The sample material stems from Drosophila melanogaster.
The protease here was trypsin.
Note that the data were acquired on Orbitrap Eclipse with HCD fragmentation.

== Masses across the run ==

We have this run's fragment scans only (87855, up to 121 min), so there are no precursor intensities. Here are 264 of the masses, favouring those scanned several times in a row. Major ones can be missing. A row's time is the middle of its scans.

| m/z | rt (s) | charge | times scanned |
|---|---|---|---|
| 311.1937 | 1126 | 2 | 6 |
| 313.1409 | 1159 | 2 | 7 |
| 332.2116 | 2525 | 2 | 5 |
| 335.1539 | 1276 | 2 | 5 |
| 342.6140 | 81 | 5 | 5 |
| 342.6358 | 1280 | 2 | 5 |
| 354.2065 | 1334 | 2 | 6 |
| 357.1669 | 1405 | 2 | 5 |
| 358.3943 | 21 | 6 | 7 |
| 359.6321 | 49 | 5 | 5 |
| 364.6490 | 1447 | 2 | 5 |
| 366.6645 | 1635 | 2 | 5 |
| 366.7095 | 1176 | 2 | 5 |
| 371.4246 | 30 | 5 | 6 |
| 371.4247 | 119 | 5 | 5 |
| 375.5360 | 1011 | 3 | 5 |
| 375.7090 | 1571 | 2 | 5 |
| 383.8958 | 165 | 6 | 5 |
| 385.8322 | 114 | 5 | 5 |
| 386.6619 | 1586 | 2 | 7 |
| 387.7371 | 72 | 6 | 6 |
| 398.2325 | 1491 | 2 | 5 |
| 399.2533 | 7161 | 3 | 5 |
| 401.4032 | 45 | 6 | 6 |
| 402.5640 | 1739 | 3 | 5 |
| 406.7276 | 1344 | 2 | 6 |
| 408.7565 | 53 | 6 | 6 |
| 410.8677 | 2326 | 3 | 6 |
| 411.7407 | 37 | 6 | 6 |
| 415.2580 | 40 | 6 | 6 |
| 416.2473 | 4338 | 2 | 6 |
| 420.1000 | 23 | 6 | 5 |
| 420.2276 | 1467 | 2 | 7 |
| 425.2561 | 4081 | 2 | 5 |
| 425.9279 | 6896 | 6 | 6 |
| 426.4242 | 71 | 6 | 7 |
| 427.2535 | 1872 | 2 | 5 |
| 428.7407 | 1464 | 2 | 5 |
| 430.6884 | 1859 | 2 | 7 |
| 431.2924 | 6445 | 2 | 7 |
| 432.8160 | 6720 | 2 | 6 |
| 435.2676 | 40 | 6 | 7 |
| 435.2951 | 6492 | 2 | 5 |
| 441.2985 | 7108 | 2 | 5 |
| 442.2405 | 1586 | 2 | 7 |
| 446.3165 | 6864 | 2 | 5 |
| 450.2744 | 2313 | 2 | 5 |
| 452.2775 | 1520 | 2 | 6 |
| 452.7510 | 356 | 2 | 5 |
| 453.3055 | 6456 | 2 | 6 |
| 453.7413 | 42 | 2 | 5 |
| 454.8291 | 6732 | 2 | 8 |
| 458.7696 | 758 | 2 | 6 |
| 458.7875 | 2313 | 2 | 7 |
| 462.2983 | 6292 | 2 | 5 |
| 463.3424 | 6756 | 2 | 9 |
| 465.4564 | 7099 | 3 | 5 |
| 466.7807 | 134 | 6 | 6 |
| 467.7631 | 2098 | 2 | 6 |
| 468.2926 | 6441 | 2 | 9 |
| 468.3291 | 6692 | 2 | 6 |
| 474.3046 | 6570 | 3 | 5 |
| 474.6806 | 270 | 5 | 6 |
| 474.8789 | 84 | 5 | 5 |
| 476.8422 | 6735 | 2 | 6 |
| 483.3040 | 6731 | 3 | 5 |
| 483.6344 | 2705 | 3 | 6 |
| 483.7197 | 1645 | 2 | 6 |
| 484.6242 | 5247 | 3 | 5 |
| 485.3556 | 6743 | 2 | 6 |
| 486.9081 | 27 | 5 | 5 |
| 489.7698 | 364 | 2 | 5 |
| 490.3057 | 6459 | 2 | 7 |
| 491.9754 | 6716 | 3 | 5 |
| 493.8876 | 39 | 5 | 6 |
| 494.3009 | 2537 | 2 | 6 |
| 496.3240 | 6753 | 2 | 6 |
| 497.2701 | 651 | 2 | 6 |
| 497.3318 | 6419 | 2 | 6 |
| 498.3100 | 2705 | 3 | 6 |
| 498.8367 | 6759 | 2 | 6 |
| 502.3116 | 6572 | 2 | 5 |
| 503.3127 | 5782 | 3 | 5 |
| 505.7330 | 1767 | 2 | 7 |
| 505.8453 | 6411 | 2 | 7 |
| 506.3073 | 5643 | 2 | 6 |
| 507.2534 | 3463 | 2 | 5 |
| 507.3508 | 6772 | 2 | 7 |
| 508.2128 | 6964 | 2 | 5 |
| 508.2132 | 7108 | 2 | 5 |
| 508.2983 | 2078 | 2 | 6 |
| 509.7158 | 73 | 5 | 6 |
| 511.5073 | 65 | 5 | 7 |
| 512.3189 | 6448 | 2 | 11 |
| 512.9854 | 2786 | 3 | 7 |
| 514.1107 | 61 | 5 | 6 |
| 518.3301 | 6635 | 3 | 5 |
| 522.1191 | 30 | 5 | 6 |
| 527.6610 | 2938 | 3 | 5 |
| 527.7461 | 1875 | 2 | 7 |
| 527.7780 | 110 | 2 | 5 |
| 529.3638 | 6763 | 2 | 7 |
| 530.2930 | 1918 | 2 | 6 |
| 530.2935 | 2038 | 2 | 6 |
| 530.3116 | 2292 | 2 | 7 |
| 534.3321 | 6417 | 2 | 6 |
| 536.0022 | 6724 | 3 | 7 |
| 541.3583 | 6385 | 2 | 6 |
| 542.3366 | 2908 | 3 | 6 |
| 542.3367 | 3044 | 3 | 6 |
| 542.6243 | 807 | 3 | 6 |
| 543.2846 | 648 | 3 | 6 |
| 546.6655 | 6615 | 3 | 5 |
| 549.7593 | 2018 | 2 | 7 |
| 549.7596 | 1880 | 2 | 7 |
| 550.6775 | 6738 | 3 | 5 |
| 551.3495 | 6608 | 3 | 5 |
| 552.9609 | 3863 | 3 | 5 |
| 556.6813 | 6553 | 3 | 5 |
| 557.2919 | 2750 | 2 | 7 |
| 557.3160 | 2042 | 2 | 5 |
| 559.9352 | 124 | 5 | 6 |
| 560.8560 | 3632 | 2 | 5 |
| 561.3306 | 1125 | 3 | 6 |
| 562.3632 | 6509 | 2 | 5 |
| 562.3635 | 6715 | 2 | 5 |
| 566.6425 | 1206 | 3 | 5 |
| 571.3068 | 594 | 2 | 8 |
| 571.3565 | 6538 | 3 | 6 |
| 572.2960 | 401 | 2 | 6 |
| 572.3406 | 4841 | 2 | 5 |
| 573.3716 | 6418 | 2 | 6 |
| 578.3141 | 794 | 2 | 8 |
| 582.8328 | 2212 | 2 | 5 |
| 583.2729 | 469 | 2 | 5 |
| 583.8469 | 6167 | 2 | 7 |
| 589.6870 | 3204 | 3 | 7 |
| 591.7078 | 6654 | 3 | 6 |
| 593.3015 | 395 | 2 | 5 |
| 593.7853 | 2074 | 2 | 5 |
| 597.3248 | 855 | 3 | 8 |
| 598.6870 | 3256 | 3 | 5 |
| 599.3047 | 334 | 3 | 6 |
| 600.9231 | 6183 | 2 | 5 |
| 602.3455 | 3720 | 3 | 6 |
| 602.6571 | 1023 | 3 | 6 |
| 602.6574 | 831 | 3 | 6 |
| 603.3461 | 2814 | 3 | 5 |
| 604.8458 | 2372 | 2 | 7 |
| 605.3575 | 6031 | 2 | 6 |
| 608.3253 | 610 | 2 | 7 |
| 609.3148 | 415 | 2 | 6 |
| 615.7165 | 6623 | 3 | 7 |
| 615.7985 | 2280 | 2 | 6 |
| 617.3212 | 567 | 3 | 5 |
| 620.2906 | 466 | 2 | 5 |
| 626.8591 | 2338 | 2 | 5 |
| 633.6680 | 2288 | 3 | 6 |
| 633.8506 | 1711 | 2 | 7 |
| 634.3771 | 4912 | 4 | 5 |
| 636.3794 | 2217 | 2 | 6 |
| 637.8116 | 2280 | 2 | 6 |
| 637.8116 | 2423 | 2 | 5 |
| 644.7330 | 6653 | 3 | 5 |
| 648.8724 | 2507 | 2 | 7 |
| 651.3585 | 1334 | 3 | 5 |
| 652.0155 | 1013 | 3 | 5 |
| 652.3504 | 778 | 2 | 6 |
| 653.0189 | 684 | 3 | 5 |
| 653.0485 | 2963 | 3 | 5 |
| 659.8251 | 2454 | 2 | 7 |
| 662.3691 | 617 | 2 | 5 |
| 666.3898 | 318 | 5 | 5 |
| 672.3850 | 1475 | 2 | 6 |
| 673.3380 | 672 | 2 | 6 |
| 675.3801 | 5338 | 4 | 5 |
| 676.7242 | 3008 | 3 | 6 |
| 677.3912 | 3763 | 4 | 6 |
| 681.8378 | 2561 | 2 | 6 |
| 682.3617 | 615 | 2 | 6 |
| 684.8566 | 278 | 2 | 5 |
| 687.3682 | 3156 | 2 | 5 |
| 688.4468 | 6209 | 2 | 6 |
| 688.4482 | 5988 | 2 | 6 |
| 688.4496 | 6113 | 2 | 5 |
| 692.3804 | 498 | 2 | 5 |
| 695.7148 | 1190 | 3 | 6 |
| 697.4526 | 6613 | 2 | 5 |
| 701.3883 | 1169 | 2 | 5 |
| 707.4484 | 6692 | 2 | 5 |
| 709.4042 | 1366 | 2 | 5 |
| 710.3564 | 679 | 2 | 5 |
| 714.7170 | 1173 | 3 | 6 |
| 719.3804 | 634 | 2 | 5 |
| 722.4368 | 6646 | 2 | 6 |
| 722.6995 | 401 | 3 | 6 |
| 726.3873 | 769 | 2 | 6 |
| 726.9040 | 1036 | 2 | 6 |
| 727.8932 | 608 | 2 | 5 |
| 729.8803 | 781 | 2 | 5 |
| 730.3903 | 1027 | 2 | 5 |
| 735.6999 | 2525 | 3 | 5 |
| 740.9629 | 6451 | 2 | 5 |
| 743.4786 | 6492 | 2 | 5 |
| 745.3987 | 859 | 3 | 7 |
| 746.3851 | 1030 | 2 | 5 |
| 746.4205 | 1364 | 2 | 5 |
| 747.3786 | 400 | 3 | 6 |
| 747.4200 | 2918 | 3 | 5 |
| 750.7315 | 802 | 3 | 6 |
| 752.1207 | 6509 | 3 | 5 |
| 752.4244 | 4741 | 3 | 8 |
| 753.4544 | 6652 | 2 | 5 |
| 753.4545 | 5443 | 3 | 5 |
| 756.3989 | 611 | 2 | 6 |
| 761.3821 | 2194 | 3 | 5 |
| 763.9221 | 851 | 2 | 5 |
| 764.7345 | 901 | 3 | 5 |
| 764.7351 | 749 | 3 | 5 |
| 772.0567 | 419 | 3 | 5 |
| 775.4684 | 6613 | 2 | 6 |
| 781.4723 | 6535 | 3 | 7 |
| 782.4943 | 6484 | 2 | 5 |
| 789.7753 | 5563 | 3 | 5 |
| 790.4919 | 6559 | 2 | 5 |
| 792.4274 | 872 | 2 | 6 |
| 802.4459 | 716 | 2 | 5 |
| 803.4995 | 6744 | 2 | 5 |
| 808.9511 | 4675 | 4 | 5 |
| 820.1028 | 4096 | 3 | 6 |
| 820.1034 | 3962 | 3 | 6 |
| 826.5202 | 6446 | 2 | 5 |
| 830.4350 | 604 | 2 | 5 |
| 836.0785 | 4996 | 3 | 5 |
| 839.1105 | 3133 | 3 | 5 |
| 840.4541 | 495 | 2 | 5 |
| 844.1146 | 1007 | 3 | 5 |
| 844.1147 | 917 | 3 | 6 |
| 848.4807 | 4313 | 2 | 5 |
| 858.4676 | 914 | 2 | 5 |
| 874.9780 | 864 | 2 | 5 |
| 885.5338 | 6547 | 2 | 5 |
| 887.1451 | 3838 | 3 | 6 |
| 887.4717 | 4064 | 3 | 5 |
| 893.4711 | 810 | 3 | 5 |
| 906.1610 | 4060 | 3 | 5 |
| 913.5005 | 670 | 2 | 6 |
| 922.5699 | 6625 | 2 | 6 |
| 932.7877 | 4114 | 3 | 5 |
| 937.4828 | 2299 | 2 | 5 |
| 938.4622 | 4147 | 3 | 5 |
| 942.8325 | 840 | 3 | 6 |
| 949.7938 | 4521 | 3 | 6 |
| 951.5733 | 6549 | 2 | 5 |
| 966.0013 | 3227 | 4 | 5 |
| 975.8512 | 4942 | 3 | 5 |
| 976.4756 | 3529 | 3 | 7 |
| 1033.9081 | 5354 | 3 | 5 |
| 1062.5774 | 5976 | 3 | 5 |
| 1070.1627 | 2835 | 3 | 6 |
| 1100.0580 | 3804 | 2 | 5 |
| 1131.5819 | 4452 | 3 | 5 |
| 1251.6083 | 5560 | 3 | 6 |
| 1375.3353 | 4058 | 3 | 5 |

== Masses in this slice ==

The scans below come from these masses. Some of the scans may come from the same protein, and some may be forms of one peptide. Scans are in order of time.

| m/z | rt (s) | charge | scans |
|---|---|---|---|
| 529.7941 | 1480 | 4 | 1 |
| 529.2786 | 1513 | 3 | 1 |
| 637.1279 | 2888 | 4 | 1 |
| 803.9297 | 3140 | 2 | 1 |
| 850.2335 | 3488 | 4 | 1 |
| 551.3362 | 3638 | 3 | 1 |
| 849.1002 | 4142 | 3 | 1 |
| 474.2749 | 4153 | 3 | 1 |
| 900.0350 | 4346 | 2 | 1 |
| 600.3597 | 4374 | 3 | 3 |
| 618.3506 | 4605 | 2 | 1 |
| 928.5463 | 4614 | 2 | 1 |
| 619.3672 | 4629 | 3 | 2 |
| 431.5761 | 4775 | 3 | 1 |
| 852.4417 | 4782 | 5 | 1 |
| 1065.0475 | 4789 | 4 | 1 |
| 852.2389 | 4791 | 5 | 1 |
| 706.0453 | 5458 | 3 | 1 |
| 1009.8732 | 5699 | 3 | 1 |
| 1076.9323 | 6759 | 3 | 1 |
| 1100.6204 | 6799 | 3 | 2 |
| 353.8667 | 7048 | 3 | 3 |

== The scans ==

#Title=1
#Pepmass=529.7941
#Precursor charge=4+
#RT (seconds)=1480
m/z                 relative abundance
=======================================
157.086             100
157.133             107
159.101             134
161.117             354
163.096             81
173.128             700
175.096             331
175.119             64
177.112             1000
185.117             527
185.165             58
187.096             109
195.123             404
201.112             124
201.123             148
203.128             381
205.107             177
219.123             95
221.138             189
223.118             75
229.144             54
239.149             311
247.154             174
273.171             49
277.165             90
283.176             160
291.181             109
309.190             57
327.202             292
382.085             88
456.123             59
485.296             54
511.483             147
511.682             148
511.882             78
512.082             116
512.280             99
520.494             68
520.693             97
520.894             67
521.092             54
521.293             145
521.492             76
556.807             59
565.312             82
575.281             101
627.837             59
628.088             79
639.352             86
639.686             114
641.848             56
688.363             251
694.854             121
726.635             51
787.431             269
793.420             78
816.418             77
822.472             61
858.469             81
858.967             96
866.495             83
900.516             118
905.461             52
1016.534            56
Ranking:
1. TVSIIC(+57.02)RGSNKLVLEEAAR: highly likely
From: T-complex protein 1 subunit delta (CCT4, Q9VK69)
Peak identities:
175.119,y1
159.101,y3++
575.281,y5
688.363,y6
787.431,y7
900.516,y8
858.469,y15++
639.352,y17+++
201.123,b2
173.128,a2
639.686,y17+++ iso1
858.967,y15++ iso1

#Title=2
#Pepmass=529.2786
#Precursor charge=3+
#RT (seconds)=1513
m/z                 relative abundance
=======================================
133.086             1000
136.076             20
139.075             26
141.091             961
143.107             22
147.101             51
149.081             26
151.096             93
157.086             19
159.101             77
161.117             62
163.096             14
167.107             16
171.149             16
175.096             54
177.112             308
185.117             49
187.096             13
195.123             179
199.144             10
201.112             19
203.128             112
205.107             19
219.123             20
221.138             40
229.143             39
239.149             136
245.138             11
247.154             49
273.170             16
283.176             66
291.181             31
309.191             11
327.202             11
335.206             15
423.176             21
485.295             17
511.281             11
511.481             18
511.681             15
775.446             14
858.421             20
Ranking:
1. YQVQYQPLFDKR with an M+1 precursor: about even
2. MLRRGNKPDENQK: less likely
From: Nucleosome assembly protein NAP-1 (Nap1, Q24150), if the peptide is right
Peak identities, assuming the first:
775.446,y6
201.112,y3-NH3++
136.076,imm. Y

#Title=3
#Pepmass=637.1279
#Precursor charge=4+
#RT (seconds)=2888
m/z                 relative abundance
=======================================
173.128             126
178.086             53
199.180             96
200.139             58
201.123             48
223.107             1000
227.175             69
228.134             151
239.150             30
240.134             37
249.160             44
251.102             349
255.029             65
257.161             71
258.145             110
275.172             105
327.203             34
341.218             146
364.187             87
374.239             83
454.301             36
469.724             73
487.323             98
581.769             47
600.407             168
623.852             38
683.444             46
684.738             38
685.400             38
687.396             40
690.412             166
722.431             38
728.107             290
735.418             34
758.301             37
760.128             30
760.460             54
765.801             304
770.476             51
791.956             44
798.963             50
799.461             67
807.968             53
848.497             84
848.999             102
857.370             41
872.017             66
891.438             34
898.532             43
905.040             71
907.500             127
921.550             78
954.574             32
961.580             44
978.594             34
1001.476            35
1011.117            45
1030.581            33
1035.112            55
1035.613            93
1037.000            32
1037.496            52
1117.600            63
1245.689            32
Ranking:
1. SYILNIVKQIKKSGC(+57.02)NVLLVQK: almost certain
From: T-complex protein 1 subunit delta (CCT4, Q9VK69)
Peak identities:
275.172,y2
374.239,y3
487.323,y4
600.407,y5
1117.600,y10
1245.689,y11
687.396,y12++
807.968,y14++
872.017,y15++
921.550,y16++
1035.112,y18++
690.412,y18+++
728.107,y19+++
765.801,y20+++
251.102,b2
364.187,b3
257.161,y2-H2O
258.145,y2-NH3
798.963,y14-H2O++
799.461,y14-NH3++
223.107,a2
199.180,IL-CO internal
200.139,LN-CO internal
227.175,IL internal
228.134,LN internal
327.203,NIV internal
341.218,ILN internal
454.301,ILNI internal
1035.613,y18++ iso1

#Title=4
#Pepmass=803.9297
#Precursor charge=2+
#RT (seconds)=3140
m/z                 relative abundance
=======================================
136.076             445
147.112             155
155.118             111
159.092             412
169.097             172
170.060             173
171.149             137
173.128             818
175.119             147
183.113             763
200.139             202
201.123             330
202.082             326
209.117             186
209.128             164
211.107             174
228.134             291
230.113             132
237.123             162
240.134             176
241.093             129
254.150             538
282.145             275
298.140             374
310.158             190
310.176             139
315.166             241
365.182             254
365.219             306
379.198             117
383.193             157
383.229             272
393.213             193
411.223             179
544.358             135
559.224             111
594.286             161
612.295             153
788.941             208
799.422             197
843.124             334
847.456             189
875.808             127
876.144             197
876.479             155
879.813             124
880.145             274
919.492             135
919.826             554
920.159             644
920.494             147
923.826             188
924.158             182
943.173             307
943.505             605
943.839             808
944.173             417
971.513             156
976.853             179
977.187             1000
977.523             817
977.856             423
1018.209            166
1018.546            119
Ranking: unassigned

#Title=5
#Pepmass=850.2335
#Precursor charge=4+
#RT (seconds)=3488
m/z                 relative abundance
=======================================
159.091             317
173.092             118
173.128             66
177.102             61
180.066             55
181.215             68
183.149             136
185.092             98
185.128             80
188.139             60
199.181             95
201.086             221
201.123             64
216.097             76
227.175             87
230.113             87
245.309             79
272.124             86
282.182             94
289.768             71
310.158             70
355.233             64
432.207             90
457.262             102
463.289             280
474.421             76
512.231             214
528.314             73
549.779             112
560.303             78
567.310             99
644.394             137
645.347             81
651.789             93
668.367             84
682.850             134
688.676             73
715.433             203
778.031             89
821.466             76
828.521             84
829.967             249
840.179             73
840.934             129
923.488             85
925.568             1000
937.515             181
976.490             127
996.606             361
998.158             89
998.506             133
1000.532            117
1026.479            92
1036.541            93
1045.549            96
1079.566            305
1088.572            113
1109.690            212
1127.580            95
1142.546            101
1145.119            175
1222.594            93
Ranking:
1. ETLIKSASTSLNSKVVSQQSSLLAPIAVDAVLK: highly likely
From: T-complex protein 1 subunit delta (CCT4, Q9VK69)
Peak identities:
644.394,y6
715.433,y7
828.521,y8
925.568,y9
463.289,y9++
996.606,y10
1109.690,y11
457.262,b4
829.967,b16++
937.515,b18++
1088.572,b21++
1145.119,b22++
1000.532,b10-H2O
1036.541,b20-NH3++
1079.566,b21-H2O++
173.128,SL-CO internal
185.128,LA internal
199.181,LI-CO internal
201.123,SL internal
216.097,SQ internal
227.175,LI internal
282.182,LAP internal
567.310,PIAVDA internal

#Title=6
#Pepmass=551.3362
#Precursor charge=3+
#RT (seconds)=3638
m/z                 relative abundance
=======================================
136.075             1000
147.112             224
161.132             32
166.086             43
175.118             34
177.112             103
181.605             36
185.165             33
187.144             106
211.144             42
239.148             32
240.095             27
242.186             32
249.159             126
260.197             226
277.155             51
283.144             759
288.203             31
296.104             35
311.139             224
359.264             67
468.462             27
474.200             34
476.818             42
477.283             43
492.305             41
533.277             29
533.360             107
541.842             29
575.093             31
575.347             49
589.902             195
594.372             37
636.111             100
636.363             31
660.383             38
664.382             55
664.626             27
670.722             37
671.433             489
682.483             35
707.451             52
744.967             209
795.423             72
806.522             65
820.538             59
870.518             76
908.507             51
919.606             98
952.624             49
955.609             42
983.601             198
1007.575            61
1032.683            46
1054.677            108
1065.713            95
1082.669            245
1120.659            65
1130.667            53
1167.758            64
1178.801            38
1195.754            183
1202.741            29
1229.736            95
Ranking:
1. YFYLINRPILVLK: almost certain
From: Protein singed (sn, Q24524)
Peak identities:
147.112,y1
260.197,y2
359.264,y3
682.483,y6
952.624,y8
476.818,y8++
1065.713,y9
533.360,y9++
1178.801,y10
589.902,y10++
671.433,y11++
744.967,y12++
311.139,b2
474.200,b3
242.186,y2-H2O
283.144,a2
211.144,PI internal
249.159,YL-CO internal
277.155,YL internal
136.075,imm. Y

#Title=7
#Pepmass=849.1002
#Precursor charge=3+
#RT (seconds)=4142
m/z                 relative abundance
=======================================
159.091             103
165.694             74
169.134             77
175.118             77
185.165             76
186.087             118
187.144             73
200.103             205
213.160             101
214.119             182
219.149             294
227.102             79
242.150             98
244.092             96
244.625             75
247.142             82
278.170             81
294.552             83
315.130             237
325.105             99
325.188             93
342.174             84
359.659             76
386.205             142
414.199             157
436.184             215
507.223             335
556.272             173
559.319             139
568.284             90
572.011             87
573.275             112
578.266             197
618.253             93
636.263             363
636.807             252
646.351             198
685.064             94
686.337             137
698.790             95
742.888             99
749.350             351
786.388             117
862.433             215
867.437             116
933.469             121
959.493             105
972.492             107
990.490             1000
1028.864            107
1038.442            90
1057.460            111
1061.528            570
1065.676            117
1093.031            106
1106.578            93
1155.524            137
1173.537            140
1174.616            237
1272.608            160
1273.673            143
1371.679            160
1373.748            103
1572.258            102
Ranking:
1. AQDVAAGDGTTSVVVIAGALLEAC(+57.02)EK: almost certain
From: T-complex protein 1 subunit delta (CCT4, Q9VK69)
Peak identities:
436.184,y3
507.223,y4
636.263,y5
749.350,y6
862.433,y7
933.469,y8
990.490,y9
1061.528,y10
1174.616,y11
1273.673,y12
200.103,b2
315.130,b3
414.199,b4
556.272,b6
1173.537,b13
1272.608,b14
1371.679,b15
618.253,y5-H2O
1155.524,b13-H2O
386.205,a4
185.165,VI-CO internal
213.160,VI internal
242.150,VAA internal
244.092,QD internal

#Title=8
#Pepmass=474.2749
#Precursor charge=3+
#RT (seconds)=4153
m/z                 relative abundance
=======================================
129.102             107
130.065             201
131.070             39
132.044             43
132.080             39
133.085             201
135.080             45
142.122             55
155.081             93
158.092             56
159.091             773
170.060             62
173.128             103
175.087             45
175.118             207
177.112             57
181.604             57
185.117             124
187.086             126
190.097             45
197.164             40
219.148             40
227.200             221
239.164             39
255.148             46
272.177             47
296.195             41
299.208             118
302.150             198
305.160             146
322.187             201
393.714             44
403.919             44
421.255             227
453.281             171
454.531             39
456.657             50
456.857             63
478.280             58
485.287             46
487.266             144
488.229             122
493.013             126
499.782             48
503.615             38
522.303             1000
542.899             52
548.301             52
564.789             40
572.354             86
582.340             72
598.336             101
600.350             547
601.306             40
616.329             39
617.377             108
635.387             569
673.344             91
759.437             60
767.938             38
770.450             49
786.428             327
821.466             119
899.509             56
Ranking:
1. KGIPGFWLTVFR: almost certain
From: Nucleosome assembly protein NAP-1 (Nap1, Q24150)
Peak identities:
175.118,y1
322.187,y2
421.255,y3
522.303,y4
635.387,y5
821.466,y6
299.208,b3
453.281,b5
600.350,b6
786.428,b7
393.714,b7++
899.509,b8
158.092,y1-NH3
305.160,y2-NH3
617.377,y5-H2O
582.340,b6-H2O
572.354,a6
155.081,PG internal
302.150,PGF internal
488.229,PGFW internal
159.091,imm. W

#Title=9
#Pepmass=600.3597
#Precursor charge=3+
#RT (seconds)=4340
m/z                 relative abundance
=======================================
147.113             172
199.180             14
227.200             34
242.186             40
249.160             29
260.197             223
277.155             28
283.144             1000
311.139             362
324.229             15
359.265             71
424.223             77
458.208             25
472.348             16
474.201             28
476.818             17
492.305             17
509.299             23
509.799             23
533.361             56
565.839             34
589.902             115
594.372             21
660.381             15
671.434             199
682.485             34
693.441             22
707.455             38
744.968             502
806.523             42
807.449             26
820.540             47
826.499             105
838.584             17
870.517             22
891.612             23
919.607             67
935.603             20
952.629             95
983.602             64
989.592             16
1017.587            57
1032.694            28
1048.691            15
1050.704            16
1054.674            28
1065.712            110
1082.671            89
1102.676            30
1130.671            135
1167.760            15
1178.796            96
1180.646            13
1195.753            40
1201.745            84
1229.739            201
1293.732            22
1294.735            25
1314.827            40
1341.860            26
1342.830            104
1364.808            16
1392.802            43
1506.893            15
Relative to scan 6, this peptide measures about 147.07 Da heavier. The peaks in common include that scan's y8, y8++, y9, y9++, y10, y10++, y11++ and y12++. Moved by the same mass: that scan's b2 to 458.208 (b3 here).
Ranking:
1. FYFYLINRPILVLK: almost certain
From: Protein singed (sn, Q24524)
Peak identities:
147.113,y1
260.197,y2
359.265,y3
472.348,y4
682.485,y6
838.584,y7
952.629,y8
476.818,y8++
1065.712,y9
533.361,y9++
1178.796,y10
589.902,y10++
1341.860,y11
671.434,y11++
744.968,y12++
826.499,y13++
311.139,b2
458.208,b3
242.186,y2-H2O
935.603,y8-NH3
1048.691,y9-NH3
283.144,a2
249.160,YL-CO internal
277.155,YL internal
324.229,PIL internal
424.223,FYL internal
474.201,YFY internal

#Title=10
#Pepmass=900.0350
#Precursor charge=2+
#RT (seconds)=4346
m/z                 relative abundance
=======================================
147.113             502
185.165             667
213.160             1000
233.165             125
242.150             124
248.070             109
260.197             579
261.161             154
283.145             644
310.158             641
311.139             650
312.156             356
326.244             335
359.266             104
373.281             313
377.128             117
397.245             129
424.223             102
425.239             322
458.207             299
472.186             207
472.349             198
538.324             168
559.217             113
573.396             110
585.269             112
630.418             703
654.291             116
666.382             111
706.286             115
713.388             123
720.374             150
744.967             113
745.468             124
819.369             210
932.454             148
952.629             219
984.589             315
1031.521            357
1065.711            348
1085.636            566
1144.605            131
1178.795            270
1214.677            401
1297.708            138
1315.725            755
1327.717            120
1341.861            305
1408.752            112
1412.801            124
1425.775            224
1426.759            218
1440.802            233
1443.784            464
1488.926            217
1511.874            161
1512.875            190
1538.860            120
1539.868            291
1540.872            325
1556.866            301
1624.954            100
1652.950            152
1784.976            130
The same neutral mass as scan 9, at another charge and at about the same time. Recurring here: that scan's y2, y3, y4, y8, y9, y10, y11 and y12++.
Ranking:
1. FYFYLINRPILVLK: almost certain
From: Protein singed (sn, Q24524)
Peak identities:
147.113,y1
260.197,y2
359.266,y3
472.349,y4
952.629,y8
1065.711,y9
1178.795,y10
1341.861,y11
1488.926,y12
744.967,y12++
311.139,b2
458.207,b3
1327.717,b10
1440.802,b11
1539.868,b12
1652.950,b13
283.145,a2
1412.801,a11
1511.874,a12
1624.954,a13
326.244,ILV internal
424.223,FYL internal
745.468,y12++ iso1
1512.875,a12 iso1
1540.872,b12 iso1

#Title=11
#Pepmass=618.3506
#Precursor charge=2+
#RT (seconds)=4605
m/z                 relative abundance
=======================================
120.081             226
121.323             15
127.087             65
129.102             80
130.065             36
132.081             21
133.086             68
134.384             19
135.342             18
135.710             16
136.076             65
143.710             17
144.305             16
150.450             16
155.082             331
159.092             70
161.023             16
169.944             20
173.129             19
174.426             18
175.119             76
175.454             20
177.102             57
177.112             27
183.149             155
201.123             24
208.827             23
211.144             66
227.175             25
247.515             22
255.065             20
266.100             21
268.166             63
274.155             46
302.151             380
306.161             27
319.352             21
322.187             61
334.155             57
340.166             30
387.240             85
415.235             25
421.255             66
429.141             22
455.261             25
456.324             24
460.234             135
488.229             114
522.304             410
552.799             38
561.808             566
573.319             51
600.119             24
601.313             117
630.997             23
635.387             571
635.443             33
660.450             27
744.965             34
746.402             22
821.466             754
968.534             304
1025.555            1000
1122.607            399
Compared with scan 8, this peptide measures about 185.12 Da lighter. Shared peaks include that scan's y1, y2, y3, y4, y5 and y6. Moved by the same mass: that scan's b5 to 268.166 (b3 here), b6 to 415.235 (b4 here), b7 to 601.313 (b5 here).
Ranking:
1. IPGFWLTVFR: almost certain
From: Nucleosome assembly protein NAP-1 (Nap1, Q24150)
Peak identities:
175.119,y1
322.187,y2
421.255,y3
522.304,y4
635.387,y5
821.466,y6
968.534,y7
1025.555,y8
1122.607,y9
561.808,y9++
211.144,b2
268.166,b3
415.235,b4
601.313,b5
552.799,y9-H2O++
183.149,a2
387.240,a4
573.319,a5
127.087,PG-CO internal
155.082,PG internal
173.129,TV-CO internal
201.123,TV internal
302.151,PGF internal
306.161,FW-CO internal
334.155,FW internal
488.229,PGFW internal
120.081,imm. F
159.092,imm. W

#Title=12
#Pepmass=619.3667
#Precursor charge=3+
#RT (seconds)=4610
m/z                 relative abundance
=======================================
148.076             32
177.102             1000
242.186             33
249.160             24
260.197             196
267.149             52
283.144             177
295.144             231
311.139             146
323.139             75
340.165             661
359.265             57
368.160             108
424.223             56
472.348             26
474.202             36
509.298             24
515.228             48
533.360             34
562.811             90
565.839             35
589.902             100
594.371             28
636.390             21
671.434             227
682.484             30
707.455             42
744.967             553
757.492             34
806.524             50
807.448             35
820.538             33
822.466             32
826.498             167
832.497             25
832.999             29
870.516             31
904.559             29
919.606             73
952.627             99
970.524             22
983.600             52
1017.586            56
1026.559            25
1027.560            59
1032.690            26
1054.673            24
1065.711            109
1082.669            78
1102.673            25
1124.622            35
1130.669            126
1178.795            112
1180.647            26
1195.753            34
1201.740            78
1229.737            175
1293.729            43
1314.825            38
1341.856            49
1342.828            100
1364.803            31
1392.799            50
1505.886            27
Relative to scan 9, the neutral mass is about 57.02 Da heavier. Recurring here: that scan's y9, y9++, y10, y10++, y11, y11++, y12++ and y13++. Moved by the same mass: scan 9's b2 to 368.160, b3 to 515.228.
Ranking:
1. (+57.02)-FYFYLINRPILVLK: highly likely
From: Protein singed (sn, Q24524)
Peak identities:
260.197,y2
359.265,y3
472.348,y4
682.484,y6
952.627,y8
1065.711,y9
533.360,y9++
1178.795,y10
589.902,y10++
1341.856,y11
671.434,y11++
744.967,y12++
826.498,y13++
368.160,b2
515.228,b3
242.186,y2-H2O
177.102,a1
340.165,a2
283.144,YF-CO internal
311.139,YF internal
424.223,FYL internal
474.202,YFY internal

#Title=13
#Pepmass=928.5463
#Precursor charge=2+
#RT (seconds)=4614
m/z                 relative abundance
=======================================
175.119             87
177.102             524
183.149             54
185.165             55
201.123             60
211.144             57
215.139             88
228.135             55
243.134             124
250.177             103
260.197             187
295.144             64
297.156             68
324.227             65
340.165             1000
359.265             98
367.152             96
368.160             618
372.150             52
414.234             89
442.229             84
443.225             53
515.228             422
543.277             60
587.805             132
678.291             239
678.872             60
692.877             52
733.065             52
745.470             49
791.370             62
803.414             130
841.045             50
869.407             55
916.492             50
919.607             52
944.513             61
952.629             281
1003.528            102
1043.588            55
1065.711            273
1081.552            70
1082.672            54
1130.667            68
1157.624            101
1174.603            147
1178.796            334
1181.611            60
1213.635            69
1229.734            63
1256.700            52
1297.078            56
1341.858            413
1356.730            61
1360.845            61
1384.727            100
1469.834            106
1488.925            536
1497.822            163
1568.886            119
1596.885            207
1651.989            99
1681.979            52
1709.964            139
The same neutral mass as scan 12, at another charge and at about the same time. Shared peaks include that scan's b2, b3, y2, y3, y8, y9, y10 and y11.
Ranking:
1. (+57.02)-FYFYLINRPILVLK: more likely than not
From: Protein singed (sn, Q24524), if the peptide is right
Peak identities:
260.197,y2
359.265,y3
952.629,y8
1065.711,y9
1178.796,y10
1341.858,y11
1488.925,y12
1651.989,y13
368.160,b2
515.228,b3
678.291,b4
791.370,b5
1174.603,b8
587.805,b8++
1384.727,b10
692.877,b10++
1497.822,b11
1596.885,b12
1709.964,b13
177.102,a1
340.165,a2
1469.834,a11
1568.886,a12
1681.979,a13
183.149,PI-CO internal
211.144,PI internal
228.135,IN internal
324.227,PIL internal

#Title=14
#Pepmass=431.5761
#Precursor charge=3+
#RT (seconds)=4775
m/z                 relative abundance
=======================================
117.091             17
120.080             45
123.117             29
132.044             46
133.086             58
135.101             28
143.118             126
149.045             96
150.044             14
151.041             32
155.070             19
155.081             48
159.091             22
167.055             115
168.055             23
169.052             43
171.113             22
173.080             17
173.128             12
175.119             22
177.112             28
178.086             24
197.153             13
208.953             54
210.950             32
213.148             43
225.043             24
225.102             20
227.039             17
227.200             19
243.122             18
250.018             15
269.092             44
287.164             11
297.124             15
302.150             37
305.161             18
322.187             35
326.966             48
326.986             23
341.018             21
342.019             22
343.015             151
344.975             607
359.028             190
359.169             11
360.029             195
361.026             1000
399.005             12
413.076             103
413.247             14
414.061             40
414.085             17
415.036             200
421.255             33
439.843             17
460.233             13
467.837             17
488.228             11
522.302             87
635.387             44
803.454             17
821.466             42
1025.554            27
Against scan 11, this peptide measures about 57.02 Da heavier. Shared peaks include that scan's y1, y2, y3, y4, y5, y6 and y8.
Ranking:
1. GIPGFWLTVFR: highly likely
From: Nucleosome assembly protein NAP-1 (Nap1, Q24150)
Peak identities:
175.119,y1
322.187,y2
421.255,y3
522.302,y4
635.387,y5
821.466,y6
1025.554,y8
171.113,b2
305.161,y2-NH3
803.454,y6-H2O
143.118,a2
120.080,imm. F
159.091,imm. W

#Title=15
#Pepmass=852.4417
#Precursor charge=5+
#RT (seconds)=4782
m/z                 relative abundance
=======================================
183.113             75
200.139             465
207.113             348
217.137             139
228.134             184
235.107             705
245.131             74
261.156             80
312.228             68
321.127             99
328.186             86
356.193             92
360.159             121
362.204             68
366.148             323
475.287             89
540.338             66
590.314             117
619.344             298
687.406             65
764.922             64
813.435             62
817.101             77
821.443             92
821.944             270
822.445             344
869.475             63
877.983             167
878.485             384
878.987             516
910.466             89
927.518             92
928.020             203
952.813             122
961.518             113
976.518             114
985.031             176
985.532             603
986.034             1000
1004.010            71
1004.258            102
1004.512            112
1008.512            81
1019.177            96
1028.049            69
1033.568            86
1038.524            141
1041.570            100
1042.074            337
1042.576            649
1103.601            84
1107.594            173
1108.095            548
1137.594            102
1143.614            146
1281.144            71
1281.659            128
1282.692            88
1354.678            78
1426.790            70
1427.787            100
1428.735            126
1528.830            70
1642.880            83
Ranking:
1. NLQLQHLNIEAQFFEDVYKLEQKYQVQYQPLFDK with an M+1 precursor: highly likely
From: Nucleosome assembly protein NAP-1 (Nap1, Q24150)
Peak identities:
619.344,y5
910.466,y7
1038.524,y8
1137.594,y9
1028.049,y16++
1281.144,y20++
1354.678,y21++
228.134,b2
356.193,b3
961.518,b8
200.139,a2

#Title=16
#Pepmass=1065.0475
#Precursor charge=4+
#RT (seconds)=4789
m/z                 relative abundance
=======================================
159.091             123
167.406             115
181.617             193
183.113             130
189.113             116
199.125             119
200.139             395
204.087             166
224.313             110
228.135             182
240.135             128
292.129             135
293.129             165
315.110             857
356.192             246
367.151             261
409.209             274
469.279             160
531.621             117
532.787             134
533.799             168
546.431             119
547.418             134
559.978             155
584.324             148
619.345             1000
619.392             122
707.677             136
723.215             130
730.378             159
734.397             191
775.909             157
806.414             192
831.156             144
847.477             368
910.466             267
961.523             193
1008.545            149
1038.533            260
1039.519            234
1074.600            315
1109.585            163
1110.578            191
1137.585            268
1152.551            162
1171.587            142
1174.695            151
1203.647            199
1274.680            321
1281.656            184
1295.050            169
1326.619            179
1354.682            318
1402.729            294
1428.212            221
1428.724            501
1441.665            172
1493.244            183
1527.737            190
Ranking:
1. NLQLQHLNIEAQFFEDVYKLEQKYQVQYQPLFDK: almost certain
From: Nucleosome assembly protein NAP-1 (Nap1, Q24150)
Peak identities:
409.209,y3
619.345,y5
910.466,y7
1038.533,y8
1137.585,y9
1428.724,y11
1109.585,y17++
1354.682,y21++
1428.212,y22++
1527.737,y24++
228.135,b2
356.192,b3
469.279,b4
734.397,b6
847.477,b7
961.523,b8
1074.600,b9
1203.647,b10
1274.680,b11
1402.729,b12
730.378,y6-NH3
200.139,a2
292.129,YQ internal

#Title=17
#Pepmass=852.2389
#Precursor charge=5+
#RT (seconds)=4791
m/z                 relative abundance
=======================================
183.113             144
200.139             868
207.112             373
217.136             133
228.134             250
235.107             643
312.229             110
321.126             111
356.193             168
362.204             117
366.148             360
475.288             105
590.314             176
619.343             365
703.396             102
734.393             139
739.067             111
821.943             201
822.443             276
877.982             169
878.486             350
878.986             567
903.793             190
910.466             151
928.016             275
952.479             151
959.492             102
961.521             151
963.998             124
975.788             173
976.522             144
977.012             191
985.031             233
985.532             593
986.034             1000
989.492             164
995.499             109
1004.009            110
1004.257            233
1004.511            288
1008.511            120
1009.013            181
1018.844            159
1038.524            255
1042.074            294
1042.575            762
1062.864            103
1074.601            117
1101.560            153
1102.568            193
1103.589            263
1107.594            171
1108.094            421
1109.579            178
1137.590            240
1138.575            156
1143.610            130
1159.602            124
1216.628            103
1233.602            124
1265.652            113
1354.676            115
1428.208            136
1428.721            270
The same neutral mass as scan 16, in a different charge state and at about the same time. Shared peaks include that scan's y5, y7, y8, y9, y11, y17++, y21++ and y22++.
Ranking:
1. NLQLQHLNIEAQFFEDVYKLEQKYQVQYQPLFDK: almost certain
From: Nucleosome assembly protein NAP-1 (Nap1, Q24150)
Peak identities:
619.343,y5
910.466,y7
1038.524,y8
1137.590,y9
1265.652,y10
1428.721,y11
963.998,y15++
1109.579,y17++
1216.628,y19++
1354.676,y21++
1428.208,y22++
952.479,y22+++
1018.844,y24+++
228.134,b2
356.193,b3
734.393,b6
961.521,b8
1074.601,b9
200.139,a2

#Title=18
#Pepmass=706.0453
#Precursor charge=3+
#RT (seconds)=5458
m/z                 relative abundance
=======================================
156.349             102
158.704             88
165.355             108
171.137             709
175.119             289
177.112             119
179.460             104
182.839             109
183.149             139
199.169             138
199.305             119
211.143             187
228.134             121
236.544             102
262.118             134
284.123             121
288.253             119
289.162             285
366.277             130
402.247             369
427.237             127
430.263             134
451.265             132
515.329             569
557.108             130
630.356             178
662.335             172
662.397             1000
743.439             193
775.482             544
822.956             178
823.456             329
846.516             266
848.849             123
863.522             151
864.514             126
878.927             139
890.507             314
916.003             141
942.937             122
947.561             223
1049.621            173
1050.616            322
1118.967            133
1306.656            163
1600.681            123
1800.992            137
Ranking:
1. SAPLFSFSFGQTAIFLIGGR: highly likely
From: AlkB, isoform A (AlkB, Q7KUZ2)
Peak identities:
175.119,y1
289.162,y3
402.247,y4
515.329,y5
662.397,y6
775.482,y7
846.516,y8
947.561,y9
228.134,a3

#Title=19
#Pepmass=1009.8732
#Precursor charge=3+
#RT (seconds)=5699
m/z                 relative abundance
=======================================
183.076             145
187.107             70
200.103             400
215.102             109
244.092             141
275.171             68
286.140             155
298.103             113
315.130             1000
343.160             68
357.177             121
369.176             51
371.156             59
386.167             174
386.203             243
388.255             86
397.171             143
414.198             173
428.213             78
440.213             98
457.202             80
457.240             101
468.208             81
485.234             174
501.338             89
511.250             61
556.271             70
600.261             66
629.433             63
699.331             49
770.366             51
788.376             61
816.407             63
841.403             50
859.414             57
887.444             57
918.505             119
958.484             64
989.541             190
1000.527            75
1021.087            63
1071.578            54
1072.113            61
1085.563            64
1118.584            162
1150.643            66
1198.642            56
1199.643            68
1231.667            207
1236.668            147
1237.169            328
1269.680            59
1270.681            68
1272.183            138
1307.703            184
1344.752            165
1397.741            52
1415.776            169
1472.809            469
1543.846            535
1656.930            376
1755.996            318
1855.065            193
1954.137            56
Compared with scan 7, this peptide measures about 482.32 Da heavier. Shared peaks include that scan's b2, b3, b4 and b6. Shifted by that mass: scan 7's y3 to 918.505 (y7 here), y4 to 989.541 (y8 here), y5 to 1118.584 (y9 here), y6 to 1231.667 (y10 here), y7 to 1344.752 (y11 here).
Ranking:
1. AQDVAAGDGTTSVVVIAGALLEAC(+57.02)EKLLQK: almost certain
From: T-complex protein 1 subunit delta (CCT4, Q9VK69)
Peak identities:
275.171,y2
388.255,y3
501.338,y4
629.433,y5
918.505,y7
989.541,y8
1118.584,y9
1231.667,y10
1344.752,y11
1415.776,y12
1472.809,y13
1543.846,y14
1656.930,y15
1755.996,y16
1855.065,y17
1954.137,y18
1021.087,y19++
1150.643,y22++
1236.668,y24++
1272.183,y25++
1307.703,y26++
200.103,b2
315.130,b3
414.198,b4
485.234,b5
556.271,b6
1199.643,y23-NH3++
183.076,b2-NH3
298.103,b3-NH3
397.171,b4-NH3
468.208,b5-NH3
386.203,a4
457.240,a5
187.107,SV internal
215.102,DV internal
244.092,QD internal
286.140,DVA internal
343.160,QDV internal
357.177,DVAA internal
1237.169,y24++ iso1

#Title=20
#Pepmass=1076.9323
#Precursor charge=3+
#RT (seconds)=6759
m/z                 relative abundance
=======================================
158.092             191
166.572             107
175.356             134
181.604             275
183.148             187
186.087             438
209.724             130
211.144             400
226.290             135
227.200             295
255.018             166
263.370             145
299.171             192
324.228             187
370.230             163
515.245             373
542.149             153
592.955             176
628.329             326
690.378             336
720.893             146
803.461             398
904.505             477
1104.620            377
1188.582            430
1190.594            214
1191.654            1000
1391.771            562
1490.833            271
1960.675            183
Ranking:
1. (+57.02)-GAITDIFAENVVQPLLVSISSITLATETIR: about even
From: T-complex protein 1 subunit delta (CCT4, Q9VK69), if the peptide is right
Peak identities:
690.378,y6
803.461,y7
904.505,y8
1104.620,y10
1191.654,y11
1391.771,y13
1490.833,y14
186.087,b2
299.171,b3
515.245,b5
628.329,b6
1188.582,b11
158.092,a2
183.148,PL-CO internal
211.144,PL internal
324.228,PLL internal

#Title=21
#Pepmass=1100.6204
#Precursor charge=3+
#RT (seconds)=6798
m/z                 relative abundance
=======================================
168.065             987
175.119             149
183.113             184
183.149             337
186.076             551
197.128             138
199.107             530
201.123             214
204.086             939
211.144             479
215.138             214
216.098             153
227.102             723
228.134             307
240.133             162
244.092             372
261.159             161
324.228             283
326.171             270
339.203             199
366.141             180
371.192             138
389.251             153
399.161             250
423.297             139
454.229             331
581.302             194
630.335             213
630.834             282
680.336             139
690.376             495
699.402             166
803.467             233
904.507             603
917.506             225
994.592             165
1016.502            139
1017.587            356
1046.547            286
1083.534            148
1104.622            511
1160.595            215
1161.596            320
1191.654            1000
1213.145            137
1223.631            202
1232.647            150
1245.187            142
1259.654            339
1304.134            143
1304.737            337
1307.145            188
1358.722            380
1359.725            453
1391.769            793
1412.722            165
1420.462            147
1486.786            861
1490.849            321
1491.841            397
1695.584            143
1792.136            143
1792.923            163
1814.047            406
Ranking:
1. KGAITDIFAENVVQPLLVSISSITLATETIR: almost certain
From: T-complex protein 1 subunit delta (CCT4, Q9VK69)
Peak identities:
175.119,y1
389.251,y3
690.376,y6
803.467,y7
904.507,y8
1017.587,y9
1104.622,y10
1191.654,y11
1304.737,y12
1391.769,y13
1490.849,y14
1814.047,y17
699.402,b7
917.506,b9
1046.547,b10
1160.595,b11
1259.654,b12
630.335,b12++
1358.722,b13
1486.786,b14
240.133,b3-NH3
183.113,SI-H2O internal
183.149,PL-CO internal
197.128,IT-H2O internal
201.123,SI internal
211.144,PL internal
215.138,IT internal
216.098,EN-CO internal
228.134,VQ internal
244.092,EN internal
261.159,IF internal
324.228,PLL internal
339.203,QPL internal
423.297,PLLV internal
630.834,b12++ iso1
1359.725,b13 iso1
1491.841,y14 iso1

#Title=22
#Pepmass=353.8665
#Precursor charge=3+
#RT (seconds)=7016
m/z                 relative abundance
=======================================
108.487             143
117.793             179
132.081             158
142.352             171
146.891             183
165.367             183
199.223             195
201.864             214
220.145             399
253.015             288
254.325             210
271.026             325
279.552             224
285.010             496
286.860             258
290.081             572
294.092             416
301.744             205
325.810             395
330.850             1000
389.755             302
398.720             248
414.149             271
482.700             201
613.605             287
Ranking: no confident match

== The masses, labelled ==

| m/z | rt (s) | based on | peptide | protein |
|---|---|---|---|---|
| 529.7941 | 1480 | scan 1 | TVSIIC(+57.02)RGSNKLVLEEAAR | CCT4 |
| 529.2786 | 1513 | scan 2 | YQVQYQPLFDKR with an M+1 precursor (only a guess) | Nap1, if the peptide is right |
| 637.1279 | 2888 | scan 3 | SYILNIVKQIKKSGC(+57.02)NVLLVQK | CCT4 |
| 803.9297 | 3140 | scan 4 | not assigned | - |
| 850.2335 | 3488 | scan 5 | ETLIKSASTSLNSKVVSQQSSLLAPIAVDAVLK | CCT4 |
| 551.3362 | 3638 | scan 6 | YFYLINRPILVLK | sn |
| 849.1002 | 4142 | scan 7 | AQDVAAGDGTTSVVVIAGALLEAC(+57.02)EK | CCT4 |
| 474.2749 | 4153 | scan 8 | KGIPGFWLTVFR | Nap1 |
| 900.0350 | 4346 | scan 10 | FYFYLINRPILVLK | sn |
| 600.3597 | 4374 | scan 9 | FYFYLINRPILVLK | sn |
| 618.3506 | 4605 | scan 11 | IPGFWLTVFR | Nap1 |
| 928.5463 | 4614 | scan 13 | (+57.02)-FYFYLINRPILVLK (uncertain) | sn, if the peptide is right |
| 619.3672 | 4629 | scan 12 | (+57.02)-FYFYLINRPILVLK | sn |
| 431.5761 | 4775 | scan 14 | GIPGFWLTVFR | Nap1 |
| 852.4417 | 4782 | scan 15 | NLQLQHLNIEAQFFEDVYKLEQKYQVQYQPLFDK with an M+1 precursor | Nap1 |
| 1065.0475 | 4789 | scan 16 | NLQLQHLNIEAQFFEDVYKLEQKYQVQYQPLFDK | Nap1 |
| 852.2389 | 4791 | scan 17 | NLQLQHLNIEAQFFEDVYKLEQKYQVQYQPLFDK | Nap1 |
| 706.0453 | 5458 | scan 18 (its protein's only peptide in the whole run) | SAPLFSFSFGQTAIFLIGGR | AlkB (rests on one peptide) |
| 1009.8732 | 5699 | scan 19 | AQDVAAGDGTTSVVVIAGALLEAC(+57.02)EKLLQK | CCT4 |
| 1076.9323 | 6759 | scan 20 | (+57.02)-GAITDIFAENVVQPLLVSISSITLATETIR (only a guess) | CCT4, if the peptide is right |
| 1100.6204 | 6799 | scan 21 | KGAITDIFAENVVQPLLVSISSITLATETIR | CCT4 |
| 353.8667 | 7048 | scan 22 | not assigned | - |

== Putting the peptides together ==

- Scans 1, 3, 5, 7, 19 and 21: 6 peptides of T-complex protein 1 subunit delta (CCT4, Q9VK69). These scans cover residues 90-119, 154-186, 275-296, 378-396 and 490-520 of its 533 residues. Scan 20 may belong here too.
- Scans 6, 9, 10 and 12: 2 peptides of Protein singed (sn, Q24524). These scans cover residues 392-405 of its 512 residues. Scan 13 may belong here too.
- Scans 8, 11, 14, 15, 16 and 17: 4 peptides of Nucleosome assembly protein NAP-1 (Nap1, Q24150). These scans cover residues 62-95 and 144-155 of its 370 residues. Scan 2 may belong here too.